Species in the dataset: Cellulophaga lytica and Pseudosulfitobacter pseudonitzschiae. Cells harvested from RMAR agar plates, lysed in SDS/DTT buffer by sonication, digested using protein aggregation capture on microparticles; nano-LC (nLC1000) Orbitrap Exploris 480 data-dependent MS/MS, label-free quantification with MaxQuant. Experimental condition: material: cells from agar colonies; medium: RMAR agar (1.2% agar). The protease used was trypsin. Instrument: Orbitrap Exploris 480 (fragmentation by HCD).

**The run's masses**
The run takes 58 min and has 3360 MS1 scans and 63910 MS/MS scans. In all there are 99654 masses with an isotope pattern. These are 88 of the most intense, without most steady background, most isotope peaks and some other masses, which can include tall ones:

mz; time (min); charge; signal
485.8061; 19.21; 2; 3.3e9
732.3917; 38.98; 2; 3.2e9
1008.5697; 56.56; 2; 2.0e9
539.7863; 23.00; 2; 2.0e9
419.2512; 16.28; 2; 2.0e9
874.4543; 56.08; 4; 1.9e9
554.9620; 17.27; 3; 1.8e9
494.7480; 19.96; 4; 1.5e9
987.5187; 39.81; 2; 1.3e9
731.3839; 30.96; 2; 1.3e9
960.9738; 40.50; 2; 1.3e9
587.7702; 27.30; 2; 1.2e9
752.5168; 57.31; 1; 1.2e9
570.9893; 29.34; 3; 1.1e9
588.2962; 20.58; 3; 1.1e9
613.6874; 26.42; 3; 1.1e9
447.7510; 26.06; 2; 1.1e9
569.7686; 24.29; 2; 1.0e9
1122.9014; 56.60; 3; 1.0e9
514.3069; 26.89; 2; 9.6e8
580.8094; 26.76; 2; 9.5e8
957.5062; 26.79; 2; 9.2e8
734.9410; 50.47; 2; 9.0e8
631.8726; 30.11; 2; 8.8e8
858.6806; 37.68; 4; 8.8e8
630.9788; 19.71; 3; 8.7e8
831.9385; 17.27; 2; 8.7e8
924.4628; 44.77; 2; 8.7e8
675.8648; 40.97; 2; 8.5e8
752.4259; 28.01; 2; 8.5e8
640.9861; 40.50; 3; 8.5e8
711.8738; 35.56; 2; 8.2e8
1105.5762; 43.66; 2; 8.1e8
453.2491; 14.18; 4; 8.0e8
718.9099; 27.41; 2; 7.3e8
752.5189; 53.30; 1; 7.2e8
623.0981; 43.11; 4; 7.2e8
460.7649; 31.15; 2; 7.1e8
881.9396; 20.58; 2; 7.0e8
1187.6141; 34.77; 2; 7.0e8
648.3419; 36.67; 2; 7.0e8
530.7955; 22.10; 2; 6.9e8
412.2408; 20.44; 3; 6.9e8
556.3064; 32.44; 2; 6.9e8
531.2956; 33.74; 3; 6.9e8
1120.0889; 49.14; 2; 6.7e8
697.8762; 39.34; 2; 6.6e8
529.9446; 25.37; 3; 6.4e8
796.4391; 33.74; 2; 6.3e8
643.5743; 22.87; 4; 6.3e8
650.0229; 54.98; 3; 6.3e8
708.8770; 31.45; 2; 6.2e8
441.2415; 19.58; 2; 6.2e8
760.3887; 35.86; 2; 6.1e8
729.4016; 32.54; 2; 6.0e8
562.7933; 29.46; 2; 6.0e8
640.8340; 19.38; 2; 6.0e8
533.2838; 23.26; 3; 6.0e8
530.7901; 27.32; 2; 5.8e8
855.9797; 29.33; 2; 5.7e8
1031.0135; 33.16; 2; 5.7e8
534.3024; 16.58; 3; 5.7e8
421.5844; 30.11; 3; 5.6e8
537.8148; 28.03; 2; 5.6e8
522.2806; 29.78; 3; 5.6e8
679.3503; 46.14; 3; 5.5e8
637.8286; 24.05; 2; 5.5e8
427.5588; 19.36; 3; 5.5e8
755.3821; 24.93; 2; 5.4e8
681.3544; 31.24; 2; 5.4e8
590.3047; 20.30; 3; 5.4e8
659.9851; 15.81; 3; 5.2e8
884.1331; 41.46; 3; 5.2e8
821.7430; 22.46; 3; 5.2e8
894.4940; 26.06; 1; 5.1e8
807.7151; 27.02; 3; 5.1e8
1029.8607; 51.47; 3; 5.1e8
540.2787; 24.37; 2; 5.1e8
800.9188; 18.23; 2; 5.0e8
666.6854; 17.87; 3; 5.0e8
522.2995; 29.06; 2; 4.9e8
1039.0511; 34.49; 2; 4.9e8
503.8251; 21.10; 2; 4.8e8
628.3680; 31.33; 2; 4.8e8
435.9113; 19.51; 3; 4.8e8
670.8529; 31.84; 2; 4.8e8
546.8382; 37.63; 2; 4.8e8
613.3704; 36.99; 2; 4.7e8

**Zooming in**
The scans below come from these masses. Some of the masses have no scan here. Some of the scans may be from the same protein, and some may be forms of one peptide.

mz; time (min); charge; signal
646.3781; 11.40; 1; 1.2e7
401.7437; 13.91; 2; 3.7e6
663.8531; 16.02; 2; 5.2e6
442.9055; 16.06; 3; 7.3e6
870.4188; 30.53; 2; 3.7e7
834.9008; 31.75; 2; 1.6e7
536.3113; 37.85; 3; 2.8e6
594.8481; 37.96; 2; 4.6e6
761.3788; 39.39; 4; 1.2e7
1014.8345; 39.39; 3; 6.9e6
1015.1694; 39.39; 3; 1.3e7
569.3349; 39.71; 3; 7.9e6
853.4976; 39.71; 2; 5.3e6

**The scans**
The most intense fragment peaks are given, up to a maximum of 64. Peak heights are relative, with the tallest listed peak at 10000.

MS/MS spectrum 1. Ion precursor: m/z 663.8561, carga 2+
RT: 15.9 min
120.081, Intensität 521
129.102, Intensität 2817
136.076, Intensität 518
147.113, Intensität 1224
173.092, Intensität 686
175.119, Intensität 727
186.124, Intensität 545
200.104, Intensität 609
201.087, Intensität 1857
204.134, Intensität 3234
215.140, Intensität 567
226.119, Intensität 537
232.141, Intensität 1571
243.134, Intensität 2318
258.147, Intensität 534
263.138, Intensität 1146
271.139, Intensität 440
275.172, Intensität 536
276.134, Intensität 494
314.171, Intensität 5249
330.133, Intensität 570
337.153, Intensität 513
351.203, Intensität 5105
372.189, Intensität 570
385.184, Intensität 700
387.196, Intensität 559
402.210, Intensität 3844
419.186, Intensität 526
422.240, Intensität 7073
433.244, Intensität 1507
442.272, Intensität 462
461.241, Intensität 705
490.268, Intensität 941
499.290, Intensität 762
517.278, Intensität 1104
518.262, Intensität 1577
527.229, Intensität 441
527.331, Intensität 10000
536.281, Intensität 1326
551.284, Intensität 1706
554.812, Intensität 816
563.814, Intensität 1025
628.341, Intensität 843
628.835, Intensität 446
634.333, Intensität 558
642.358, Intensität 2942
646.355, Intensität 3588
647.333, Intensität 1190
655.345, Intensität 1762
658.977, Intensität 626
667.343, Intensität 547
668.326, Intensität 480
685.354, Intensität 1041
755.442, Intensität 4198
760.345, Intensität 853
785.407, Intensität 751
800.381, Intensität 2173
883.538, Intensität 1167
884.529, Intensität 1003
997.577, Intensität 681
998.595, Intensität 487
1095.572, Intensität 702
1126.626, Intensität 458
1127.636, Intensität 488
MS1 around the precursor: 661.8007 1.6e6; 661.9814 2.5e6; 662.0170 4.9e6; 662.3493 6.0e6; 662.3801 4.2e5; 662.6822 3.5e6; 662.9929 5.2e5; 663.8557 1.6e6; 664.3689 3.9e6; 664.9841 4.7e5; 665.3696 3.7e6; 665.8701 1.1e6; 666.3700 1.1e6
Potential peptides:
  AEENKLDPVVGR	high, 99%
Protein: ATPase AAA-2 domain protein (Celly_2413, F0RHG4)
Fragment matches:
173.092	a2
175.119	y1
201.087	b2
232.141	y2
330.133	b3
372.189	ENK internal
442.272	y8 2+
499.290	y9 2+
527.331	y5
554.812	y10-H2O 2+
563.814	y10 2+
628.341	y11 2+
642.358	y6
655.345	precursor-NH3 2+
667.343	b6-H2O
668.326	b6-NH3
685.354	b6
755.442	y7
800.381	b7
883.538	y8
997.577	y9
1095.572	b10
1126.626	y10
1127.636	y10 iso1

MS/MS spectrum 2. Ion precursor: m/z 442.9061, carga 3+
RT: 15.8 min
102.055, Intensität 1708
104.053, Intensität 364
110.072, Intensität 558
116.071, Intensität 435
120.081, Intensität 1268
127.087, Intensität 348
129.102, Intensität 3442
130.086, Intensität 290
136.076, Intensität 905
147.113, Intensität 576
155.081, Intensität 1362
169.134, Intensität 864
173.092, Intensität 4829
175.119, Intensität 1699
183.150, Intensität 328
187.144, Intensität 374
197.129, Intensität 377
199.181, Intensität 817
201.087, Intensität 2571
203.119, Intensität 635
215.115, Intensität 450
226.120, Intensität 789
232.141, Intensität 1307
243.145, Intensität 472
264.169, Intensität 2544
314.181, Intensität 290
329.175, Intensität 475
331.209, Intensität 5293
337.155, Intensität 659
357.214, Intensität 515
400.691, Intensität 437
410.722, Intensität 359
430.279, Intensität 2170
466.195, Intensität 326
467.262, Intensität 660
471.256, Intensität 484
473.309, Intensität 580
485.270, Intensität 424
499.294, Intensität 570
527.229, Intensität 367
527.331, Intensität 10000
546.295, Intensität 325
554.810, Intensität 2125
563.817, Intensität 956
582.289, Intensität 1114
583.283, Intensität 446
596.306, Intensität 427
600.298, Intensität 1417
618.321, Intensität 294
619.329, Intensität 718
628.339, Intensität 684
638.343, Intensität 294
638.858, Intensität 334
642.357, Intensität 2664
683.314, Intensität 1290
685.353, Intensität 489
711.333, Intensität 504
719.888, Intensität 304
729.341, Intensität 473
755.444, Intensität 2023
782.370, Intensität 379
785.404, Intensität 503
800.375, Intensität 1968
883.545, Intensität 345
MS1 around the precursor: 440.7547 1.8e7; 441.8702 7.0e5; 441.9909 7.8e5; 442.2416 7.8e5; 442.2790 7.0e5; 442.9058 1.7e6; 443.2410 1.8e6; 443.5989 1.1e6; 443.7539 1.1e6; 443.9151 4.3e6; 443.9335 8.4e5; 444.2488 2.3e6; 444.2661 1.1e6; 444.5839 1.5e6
The same neutral mass as scan 1, in a different charge state and at about the same time. The peaks in common include that scan's y2, y5, y6, y7, y8, y9 2+, y10 2+ and y11 2+.
Potential peptides:
  AEENKLDPVVGR	high, 99%
Protein: ATPase AAA-2 domain protein (Celly_2413, F0RHG4)
Fragment matches:
102.055	E immonium
169.134	PV-CO internal
173.092	a2
175.119	y1
197.129	PV internal
201.087	b2
215.115	y2-NH3
232.141	y2
243.145	NK internal
264.169	y5 2+
314.181	y3-NH3
331.209	y3
357.214	KLD internal
400.691	b7 2+
430.279	y4
471.256	NKLD internal
485.270	ENKL internal
499.294	y9 2+
527.331	y5
554.810	y10-H2O 2+
563.817	y10 2+
619.329	y11-H2O 2+
628.339	y11 2+
642.357	y6
685.353	b6
755.444	y7
782.370	b7-H2O
800.375	b7
883.545	y8

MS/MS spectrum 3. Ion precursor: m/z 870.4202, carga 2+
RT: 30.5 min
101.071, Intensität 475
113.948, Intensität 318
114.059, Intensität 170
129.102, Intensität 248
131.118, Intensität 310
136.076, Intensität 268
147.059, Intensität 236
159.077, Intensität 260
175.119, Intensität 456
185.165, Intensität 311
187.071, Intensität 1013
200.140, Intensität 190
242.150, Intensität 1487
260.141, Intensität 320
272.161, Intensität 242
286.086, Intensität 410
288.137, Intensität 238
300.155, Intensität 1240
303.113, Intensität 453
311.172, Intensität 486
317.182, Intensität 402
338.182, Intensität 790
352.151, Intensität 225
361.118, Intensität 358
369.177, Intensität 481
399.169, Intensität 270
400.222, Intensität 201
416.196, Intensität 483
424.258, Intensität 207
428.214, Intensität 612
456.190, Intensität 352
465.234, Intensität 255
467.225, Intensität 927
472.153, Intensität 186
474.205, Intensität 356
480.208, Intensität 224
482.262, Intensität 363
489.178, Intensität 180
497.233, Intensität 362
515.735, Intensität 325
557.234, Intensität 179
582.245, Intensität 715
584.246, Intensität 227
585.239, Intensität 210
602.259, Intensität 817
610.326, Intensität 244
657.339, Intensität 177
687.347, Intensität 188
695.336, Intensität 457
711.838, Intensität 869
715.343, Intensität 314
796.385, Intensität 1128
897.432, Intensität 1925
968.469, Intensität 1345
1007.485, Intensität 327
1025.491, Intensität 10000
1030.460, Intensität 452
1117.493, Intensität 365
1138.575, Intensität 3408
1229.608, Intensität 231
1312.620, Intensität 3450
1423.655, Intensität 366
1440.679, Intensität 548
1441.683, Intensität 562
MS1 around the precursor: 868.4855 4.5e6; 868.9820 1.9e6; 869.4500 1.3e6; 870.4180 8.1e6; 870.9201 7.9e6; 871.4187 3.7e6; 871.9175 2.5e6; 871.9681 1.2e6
Potential peptides:
  GEIQC[+71.0371]IGATTLDEYR	fairly high, 90%
Protein: ATPase AAA-2 domain protein (Celly_2413, F0RHG4)
Fragment matches:
101.071	Q immonium
136.076	Y immonium
159.077	a2
175.119	y1
187.071	b2
242.150	IQ internal
260.141	C[+71.0371]I-CO internal
272.161	a3
288.137	C[+71.0371]I internal
300.155	b3
303.113	QC[+71.0371] internal
338.182	y2
400.222	a4
416.196	IQC[+71.0371] internal
428.214	b4
467.225	y3
584.246	b5-H2O
585.239	b5-NH3
602.259	b5
687.347	a6
695.336	y5
711.838	y12-H2O 2+
715.343	b6
796.385	y6
897.432	y7
968.469	y8
1007.485	y9-H2O
1025.491	y9
1138.575	y10
1312.620	y11
1423.655	y12-NH3
1440.679	y12
1441.683	y12 iso1

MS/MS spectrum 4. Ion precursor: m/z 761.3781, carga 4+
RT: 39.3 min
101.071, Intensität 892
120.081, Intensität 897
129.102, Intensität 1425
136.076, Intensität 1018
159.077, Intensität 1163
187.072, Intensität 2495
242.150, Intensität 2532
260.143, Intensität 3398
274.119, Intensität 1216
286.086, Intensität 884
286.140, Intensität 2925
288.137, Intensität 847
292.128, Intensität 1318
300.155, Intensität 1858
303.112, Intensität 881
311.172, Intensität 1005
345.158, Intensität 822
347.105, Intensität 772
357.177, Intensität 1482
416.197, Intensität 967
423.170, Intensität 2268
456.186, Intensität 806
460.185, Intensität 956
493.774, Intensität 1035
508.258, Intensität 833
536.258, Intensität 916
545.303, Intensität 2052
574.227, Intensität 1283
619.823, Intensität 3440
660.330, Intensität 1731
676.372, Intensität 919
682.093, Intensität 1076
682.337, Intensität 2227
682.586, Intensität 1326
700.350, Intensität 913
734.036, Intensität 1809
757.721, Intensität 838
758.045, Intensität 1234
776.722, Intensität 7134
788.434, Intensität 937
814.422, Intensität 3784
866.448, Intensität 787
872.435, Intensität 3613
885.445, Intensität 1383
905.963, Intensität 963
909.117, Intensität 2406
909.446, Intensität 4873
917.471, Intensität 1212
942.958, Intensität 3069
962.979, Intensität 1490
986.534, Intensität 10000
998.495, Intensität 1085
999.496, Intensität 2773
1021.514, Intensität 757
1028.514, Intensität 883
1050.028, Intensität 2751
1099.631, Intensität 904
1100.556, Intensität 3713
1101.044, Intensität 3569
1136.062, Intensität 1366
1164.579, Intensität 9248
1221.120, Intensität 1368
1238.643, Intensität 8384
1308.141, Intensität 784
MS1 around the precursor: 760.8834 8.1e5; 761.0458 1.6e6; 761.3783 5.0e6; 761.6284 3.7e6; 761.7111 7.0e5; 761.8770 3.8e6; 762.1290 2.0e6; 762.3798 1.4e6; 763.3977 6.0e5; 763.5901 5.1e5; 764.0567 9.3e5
Potential peptides:
  GEIQC[+71.0371]IGATTLDEYRQYIEKDGALER	fairly high, 90%
Protein: ATPase AAA-2 domain protein (Celly_2413, F0RHG4)
Fragment matches:
101.071	Q immonium
136.076	Y immonium
159.077	a2
187.072	b2
242.150	IQ internal
260.143	C[+71.0371]I-CO internal
288.137	C[+71.0371]I internal
292.128	QY internal
300.155	b3
303.112	QC[+71.0371] internal
345.158	C[+71.0371]IG internal
357.177	DGAL internal
416.197	IQC[+71.0371] internal
545.303	y5
660.330	y6
700.350	y17 3+
734.036	y18 3+
757.721	y19 3+
776.722	y20 3+
788.434	y7
814.422	y21 3+
872.435	y22 3+
885.445	y14 2+
917.471	y8
942.958	y15 2+
999.496	y16 2+
1050.028	y17 2+
1100.556	y18 2+
1136.062	y19 2+
1164.579	y20 2+
1221.120	y21 2+
1308.141	y22 2+

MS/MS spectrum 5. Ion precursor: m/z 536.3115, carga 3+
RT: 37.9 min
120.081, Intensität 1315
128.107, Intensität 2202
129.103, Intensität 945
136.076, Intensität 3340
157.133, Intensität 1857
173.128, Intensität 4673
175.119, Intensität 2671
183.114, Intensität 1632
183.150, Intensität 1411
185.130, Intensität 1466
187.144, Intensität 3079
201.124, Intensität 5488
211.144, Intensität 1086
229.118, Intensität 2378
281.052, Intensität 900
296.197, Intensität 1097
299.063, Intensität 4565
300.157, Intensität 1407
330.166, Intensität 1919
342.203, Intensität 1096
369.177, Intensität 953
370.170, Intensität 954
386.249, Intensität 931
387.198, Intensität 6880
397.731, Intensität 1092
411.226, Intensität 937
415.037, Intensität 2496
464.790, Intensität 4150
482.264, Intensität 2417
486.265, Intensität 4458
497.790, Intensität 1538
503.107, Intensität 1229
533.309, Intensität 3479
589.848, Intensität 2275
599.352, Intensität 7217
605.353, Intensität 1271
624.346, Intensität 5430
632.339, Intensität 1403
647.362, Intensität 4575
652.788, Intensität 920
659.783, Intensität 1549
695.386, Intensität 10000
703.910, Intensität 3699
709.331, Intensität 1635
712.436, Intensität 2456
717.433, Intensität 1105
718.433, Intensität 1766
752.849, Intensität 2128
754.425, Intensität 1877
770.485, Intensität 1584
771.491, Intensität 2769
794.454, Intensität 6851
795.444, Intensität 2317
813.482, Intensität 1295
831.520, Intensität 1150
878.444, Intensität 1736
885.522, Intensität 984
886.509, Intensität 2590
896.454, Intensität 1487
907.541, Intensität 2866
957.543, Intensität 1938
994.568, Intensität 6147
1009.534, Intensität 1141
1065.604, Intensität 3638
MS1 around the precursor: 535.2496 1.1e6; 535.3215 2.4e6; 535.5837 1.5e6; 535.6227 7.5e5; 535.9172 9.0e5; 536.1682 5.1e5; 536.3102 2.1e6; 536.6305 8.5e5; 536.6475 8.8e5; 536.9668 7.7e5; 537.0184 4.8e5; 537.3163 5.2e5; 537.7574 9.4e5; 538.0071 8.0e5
Potential peptides:
  VTLDLASLVAGTKYR	high, 99%
Protein: ATPase AAA-2 domain protein (Celly_2413, F0RHG4)
Fragment matches:
136.076	Y immonium
157.133	LA-CO internal
173.128	a2
175.119	y1
183.114	b2-H2O
185.130	LA internal
201.124	b2
229.118	LD internal
296.197	b3-H2O
300.157	DLA internal
330.166	TLD internal
342.203	LDL internal
397.731	y7 2+
411.226	b4-H2O
497.790	y9 2+
533.309	y10 2+
589.848	y11 2+
624.346	y5
647.362	y12 2+
695.386	y6
703.910	y13 2+
754.425	y14 2+
794.454	y7
813.482	b8
907.541	y8
994.568	y9
1065.604	y10

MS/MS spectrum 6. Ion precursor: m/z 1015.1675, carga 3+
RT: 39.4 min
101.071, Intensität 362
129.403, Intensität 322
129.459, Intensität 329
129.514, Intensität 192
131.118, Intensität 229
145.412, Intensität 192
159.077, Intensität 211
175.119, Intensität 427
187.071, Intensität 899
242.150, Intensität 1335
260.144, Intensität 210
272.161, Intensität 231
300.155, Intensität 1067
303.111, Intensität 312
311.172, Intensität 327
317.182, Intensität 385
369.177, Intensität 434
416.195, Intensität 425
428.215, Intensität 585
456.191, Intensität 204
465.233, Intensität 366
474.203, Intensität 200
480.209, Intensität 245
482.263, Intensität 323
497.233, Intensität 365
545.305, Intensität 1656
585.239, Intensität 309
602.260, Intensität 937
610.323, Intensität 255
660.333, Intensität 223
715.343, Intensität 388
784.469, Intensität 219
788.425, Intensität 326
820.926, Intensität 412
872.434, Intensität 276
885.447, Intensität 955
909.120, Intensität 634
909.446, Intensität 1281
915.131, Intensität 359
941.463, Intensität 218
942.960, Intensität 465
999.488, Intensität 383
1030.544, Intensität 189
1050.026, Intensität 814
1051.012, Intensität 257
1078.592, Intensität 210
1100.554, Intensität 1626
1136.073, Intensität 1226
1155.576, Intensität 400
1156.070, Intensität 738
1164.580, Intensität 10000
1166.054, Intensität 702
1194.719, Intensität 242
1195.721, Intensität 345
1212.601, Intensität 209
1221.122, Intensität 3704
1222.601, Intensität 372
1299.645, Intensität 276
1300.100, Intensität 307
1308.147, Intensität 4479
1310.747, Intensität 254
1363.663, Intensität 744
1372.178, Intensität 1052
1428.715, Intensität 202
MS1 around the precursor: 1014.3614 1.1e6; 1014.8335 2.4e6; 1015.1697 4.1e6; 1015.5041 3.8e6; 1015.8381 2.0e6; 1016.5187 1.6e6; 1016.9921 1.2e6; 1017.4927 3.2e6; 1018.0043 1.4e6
Potential peptides:
  GEIQC[+71.0371]IGATTLDEYRQYIEKDGALER via the M+1 peak	fairly high, 90%
Protein: ATPase AAA-2 domain protein (Celly_2413, F0RHG4)
Fragment matches:
101.071	Q immonium
159.077	a2
175.119	y1
187.071	b2
242.150	IQ internal
272.161	a3
300.155	b3
303.111	QC[+71.0371] internal
416.195	IQC[+71.0371] internal
428.215	b4
545.305	y5
585.239	b5-NH3
602.260	b5
660.333	y6
715.343	b6
788.425	y7
820.926	y13 2+
885.447	y14 2+
942.960	y15 2+
1050.026	y17 2+
1100.554	y18 2+
1136.073	y19 2+
1155.576	y20-H2O 2+
1156.070	y20-NH3 2+
1164.580	y20 2+
1212.601	y21-NH3 2+
1221.122	y21 2+
1308.147	y22 2+
1363.663	y23-NH3 2+
1372.178	y23 2+
1428.715	y24 2+

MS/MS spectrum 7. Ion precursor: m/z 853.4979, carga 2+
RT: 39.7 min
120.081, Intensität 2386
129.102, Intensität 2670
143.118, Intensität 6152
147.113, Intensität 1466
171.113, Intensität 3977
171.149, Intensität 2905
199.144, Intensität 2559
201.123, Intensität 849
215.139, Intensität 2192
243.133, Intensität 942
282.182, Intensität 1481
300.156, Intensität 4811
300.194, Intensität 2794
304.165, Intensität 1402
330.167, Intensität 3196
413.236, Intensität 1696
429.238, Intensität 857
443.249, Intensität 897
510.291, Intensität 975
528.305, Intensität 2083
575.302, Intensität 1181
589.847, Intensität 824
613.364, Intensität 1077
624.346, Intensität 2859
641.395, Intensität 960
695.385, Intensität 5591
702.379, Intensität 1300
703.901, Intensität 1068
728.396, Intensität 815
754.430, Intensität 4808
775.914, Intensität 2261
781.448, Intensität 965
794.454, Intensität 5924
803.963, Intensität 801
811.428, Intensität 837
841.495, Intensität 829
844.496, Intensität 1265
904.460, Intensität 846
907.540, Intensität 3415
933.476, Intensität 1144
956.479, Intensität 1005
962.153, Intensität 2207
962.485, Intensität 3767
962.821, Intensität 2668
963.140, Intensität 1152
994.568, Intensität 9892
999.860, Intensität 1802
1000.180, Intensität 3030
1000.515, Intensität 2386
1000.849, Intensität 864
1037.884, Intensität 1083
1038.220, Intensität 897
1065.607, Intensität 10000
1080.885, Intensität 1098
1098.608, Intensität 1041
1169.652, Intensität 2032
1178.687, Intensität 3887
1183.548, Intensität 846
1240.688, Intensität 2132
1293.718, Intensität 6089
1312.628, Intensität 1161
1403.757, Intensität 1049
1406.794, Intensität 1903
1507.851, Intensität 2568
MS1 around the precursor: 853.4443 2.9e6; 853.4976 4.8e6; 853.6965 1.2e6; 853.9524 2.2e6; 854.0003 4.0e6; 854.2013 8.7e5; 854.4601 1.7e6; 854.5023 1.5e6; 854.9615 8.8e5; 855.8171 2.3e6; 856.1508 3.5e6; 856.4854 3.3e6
Relative to scan 5, this peptide measures about 99.07 Da heavier. The peaks in common include that scan's y6, y7, y8, y9, y10, y11 2+, y13 2+ and y14 2+. Shifted by that mass: scan 5's b2 to 300.194 (b3 here).
Potential peptides:
  VVTLDLASLVAGTKYR	high, 99%
Protein: ATPase AAA-2 domain protein (Celly_2413, F0RHG4)
Fragment matches:
143.118	VA-CO internal
171.113	VA internal
171.149	a2
199.144	b2
201.123	VT internal
215.139	TL internal
282.182	b3-H2O
300.156	DLA internal
300.194	b3
330.167	TLD internal
429.238	VTLD internal
443.249	TLDL internal
510.291	b5-H2O
528.305	b5
589.847	y11 2+
624.346	y5
641.395	b6
695.385	y6
703.901	y13 2+
754.430	y14 2+
781.448	b8-H2O
794.454	y7
803.963	y15 2+
844.496	precursor-H2O 2+
907.540	y8
994.568	y9
1065.607	y10
1178.687	y11
1293.718	y12
1406.794	y13
1507.851	y14

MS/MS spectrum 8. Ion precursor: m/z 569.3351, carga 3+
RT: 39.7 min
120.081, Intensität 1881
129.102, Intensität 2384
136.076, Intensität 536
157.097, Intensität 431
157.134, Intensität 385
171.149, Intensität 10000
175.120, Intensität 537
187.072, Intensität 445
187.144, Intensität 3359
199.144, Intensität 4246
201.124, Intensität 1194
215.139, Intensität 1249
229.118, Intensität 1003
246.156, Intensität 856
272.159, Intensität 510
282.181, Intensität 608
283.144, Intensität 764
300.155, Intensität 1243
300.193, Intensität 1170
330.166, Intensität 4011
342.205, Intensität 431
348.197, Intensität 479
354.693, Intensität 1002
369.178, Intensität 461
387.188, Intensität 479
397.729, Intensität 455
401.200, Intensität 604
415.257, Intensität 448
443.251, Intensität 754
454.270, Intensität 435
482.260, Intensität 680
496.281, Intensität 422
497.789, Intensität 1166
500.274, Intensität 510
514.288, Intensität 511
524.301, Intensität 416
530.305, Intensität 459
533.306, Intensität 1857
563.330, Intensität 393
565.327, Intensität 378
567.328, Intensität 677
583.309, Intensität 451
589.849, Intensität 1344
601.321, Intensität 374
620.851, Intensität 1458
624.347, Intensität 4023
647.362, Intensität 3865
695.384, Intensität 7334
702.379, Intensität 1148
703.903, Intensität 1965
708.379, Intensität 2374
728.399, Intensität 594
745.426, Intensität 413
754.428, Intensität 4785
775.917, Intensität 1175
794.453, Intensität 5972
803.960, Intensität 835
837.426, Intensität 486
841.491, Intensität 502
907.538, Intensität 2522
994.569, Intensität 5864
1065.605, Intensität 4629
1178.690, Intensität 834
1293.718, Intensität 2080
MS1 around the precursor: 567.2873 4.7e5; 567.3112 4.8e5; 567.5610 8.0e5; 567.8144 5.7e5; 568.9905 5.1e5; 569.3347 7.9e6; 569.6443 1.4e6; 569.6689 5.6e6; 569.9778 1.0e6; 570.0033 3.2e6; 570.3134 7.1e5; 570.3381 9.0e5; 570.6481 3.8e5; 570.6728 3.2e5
The same neutral mass as scan 7, in a different charge state and at about the same time. Recurring here: scan 7's y9, y10, y11, y11 2+, y12, y13 2+, y14 2+ and y15 2+.
Potential peptides:
  VVTLDLASLVAGTKYR	high, 99%
Protein: ATPase AAA-2 domain protein (Celly_2413, F0RHG4)
Fragment matches:
136.076	Y immonium
171.149	a2
175.120	y1
187.144	TL-CO internal
199.144	b2
201.124	VT internal
215.139	TL internal
229.118	LD internal
272.159	LAS internal
282.181	b3-H2O
300.155	DLA internal
300.193	b3
330.166	TLD internal
342.205	LDL internal
348.197	y6 2+
387.188	DLAS internal
397.729	y7 2+
443.251	TLDL internal
454.270	y8 2+
497.789	y9 2+
524.301	y10-H2O 2+
533.306	y10 2+
563.330	precursor-H2O 3+
567.328	y4
589.849	y11 2+
624.347	y5
647.362	y12 2+
695.384	y6
703.903	y13 2+
745.426	y14-H2O 2+
754.428	y14 2+
794.453	y7
803.960	y15 2+
907.538	y8
994.569	y9
1065.605	y10
1178.690	y11
1293.718	y12

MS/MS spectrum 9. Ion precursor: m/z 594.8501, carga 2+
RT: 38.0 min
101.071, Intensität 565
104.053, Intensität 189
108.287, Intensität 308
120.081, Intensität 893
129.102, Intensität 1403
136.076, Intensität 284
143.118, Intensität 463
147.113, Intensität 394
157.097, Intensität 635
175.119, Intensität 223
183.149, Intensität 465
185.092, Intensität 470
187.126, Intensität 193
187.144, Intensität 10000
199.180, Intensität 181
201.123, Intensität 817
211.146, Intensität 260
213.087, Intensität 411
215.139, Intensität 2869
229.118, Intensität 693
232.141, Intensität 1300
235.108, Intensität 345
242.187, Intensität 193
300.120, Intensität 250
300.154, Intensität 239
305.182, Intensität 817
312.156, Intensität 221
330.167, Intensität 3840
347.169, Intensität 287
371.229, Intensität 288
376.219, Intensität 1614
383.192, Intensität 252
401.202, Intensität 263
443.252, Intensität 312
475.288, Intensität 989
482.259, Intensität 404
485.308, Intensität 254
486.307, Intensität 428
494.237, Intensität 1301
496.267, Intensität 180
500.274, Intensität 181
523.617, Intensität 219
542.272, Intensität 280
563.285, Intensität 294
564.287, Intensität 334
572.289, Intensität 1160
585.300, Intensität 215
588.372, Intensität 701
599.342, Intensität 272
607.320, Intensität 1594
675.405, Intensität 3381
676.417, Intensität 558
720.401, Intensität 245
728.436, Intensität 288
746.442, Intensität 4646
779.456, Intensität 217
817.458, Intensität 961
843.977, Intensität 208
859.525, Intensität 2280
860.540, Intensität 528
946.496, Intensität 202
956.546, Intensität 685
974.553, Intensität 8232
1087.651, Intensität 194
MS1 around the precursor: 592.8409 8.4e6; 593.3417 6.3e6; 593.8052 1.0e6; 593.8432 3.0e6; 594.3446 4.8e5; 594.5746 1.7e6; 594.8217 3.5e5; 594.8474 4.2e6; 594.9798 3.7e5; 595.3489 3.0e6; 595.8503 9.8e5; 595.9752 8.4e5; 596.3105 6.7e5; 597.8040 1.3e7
Potential peptides:
  TLDLASLVAGTK	fairly high, 90%
Protein: ATPase AAA-2 domain protein (Celly_2413, F0RHG4)
Fragment matches:
129.102	y1-H2O
147.113	y1
187.144	a2
201.123	SL internal
215.139	b2
229.118	LD internal
300.154	DLA internal
305.182	y3
312.156	b3-H2O
330.167	b3
371.229	ASLV internal
376.219	y4
443.252	b4
475.288	y5
588.372	y6
675.405	y7
728.436	y8-H2O
746.442	y8
859.525	y9
956.546	y10-H2O
974.553	y10

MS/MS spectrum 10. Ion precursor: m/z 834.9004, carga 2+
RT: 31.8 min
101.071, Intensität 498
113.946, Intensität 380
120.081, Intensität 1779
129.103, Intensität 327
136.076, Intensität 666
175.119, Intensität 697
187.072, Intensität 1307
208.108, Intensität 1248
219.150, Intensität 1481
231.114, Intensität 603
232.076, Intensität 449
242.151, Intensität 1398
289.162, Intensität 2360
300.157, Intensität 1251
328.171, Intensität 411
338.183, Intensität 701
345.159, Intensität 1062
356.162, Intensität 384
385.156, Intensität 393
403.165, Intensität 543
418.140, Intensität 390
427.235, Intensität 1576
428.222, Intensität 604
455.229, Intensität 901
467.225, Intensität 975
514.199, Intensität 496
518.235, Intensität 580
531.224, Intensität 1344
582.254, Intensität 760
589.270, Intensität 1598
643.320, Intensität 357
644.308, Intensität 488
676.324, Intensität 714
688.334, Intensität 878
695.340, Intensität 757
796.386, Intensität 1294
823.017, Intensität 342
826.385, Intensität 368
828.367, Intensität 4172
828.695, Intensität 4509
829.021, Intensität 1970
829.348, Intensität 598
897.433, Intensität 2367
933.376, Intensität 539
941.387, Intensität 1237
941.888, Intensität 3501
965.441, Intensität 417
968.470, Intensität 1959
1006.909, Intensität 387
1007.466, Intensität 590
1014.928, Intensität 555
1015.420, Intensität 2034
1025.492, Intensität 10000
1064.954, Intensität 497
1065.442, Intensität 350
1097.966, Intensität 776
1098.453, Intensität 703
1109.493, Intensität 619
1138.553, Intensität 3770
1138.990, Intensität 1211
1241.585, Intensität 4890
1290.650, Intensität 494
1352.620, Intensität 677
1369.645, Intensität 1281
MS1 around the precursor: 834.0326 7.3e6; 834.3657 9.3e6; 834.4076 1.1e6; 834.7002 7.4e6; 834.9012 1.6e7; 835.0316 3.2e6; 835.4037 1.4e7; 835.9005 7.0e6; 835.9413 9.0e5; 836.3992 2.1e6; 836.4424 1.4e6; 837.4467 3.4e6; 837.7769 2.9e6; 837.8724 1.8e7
Against scan 3, the neutral mass is about 71.04 Da lighter. Recurring here: that scan's y1, y2, y3, y5, y6, y7, y8 and y9. Shifted by that mass: scan 3's b5 to 531.224, b6 to 644.308, y11 to 1241.585, y12 to 1369.645.
Potential peptides:
  GEIQCIGATTLDEYR	fairly high, 90%
Protein: ATPase AAA-2 domain protein (Celly_2413, F0RHG4)
Fragment matches:
101.071	Q immonium
136.076	Y immonium
175.119	y1
187.072	b2
232.076	QC internal
242.151	IQ internal
300.157	b3
338.183	y2
345.159	IQC internal
467.225	y3
514.199	b5-NH3
531.224	b5
582.254	y4
644.308	b6
676.324	y12-H2O 2+
695.340	y5
796.386	y6
826.385	precursor-NH3 2+
897.433	y7
968.470	y8
1025.492	y9
1241.585	y11
1352.620	y12-NH3
1369.645	y12

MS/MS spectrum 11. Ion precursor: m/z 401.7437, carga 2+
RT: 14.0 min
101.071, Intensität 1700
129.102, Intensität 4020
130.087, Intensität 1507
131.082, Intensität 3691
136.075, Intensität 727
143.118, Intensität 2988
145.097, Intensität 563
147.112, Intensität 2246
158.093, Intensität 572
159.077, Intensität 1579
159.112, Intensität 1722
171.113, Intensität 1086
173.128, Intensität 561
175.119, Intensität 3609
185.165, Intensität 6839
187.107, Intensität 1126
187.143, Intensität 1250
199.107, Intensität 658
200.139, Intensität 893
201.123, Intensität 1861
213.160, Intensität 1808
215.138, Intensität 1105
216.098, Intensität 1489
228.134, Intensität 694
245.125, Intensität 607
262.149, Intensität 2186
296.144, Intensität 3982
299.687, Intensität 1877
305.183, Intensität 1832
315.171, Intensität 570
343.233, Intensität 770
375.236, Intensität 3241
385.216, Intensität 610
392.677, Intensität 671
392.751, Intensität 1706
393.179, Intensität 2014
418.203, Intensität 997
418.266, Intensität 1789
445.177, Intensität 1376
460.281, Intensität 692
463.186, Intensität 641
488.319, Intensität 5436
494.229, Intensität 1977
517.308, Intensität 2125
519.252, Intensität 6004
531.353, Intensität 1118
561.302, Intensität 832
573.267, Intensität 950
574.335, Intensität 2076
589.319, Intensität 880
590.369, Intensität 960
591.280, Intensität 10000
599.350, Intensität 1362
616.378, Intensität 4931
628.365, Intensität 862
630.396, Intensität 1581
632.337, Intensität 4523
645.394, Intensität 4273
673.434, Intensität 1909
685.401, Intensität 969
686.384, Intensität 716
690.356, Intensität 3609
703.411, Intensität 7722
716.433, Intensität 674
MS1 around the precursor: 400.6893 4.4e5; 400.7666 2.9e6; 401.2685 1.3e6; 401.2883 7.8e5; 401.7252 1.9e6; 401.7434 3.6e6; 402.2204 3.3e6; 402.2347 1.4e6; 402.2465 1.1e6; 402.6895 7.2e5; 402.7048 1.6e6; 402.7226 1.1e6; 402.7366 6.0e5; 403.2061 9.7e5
Potential peptides:
  VSQILSR	high, 99%
Protein: ATPase AAA-2 domain protein (Celly_2413, F0RHG4)
Fragment matches:
101.071	Q immonium
158.093	y1-NH3
159.112	a2
175.119	y1
187.107	b2
245.125	y2-NH3
262.149	y2
299.687	y5-H2O 2+
315.171	b3
375.236	y3
488.319	y4
599.350	y5-NH3
616.378	y5
628.365	b6
685.401	y6-H2O
686.384	y6-NH3
703.411	y6

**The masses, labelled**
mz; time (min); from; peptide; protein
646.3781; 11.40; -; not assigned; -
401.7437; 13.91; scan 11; VSQILSR; ATPase AAA-2 domain protein (F0RHG4)
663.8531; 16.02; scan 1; AEENKLDPVVGR; ATPase AAA-2 domain protein (F0RHG4)
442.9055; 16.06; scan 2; AEENKLDPVVGR; ATPase AAA-2 domain protein (F0RHG4)
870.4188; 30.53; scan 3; GEIQC[+71.0371]IGATTLDEYR; ATPase AAA-2 domain protein (F0RHG4)
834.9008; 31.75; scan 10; GEIQCIGATTLDEYR; ATPase AAA-2 domain protein (F0RHG4)
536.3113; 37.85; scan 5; VTLDLASLVAGTKYR; ATPase AAA-2 domain protein (F0RHG4)
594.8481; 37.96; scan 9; TLDLASLVAGTK; ATPase AAA-2 domain protein (F0RHG4)
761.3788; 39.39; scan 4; GEIQC[+71.0371]IGATTLDEYRQYIEKDGALER; ATPase AAA-2 domain protein (F0RHG4)
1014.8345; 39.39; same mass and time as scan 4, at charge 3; GEIQC[+71.0371]IGATTLDEYRQYIEKDGALER; ATPase AAA-2 domain protein (F0RHG4)
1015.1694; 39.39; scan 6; GEIQC[+71.0371]IGATTLDEYRQYIEKDGALER via the M+1 peak; ATPase AAA-2 domain protein (F0RHG4)
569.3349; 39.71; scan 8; VVTLDLASLVAGTKYR; ATPase AAA-2 domain protein (F0RHG4)
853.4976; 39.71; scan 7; VVTLDLASLVAGTKYR; ATPase AAA-2 domain protein (F0RHG4)

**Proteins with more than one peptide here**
- Scans 1, 2, 3, 4, 5, 6, 7, 8, 9, 10 and 11: 7 peptides of ATPase AAA-2 domain protein (Celly_2413, F0RHG4). These scans cover residues 206-217, 224-230, 271-286 and 339-364 of its 850 residues.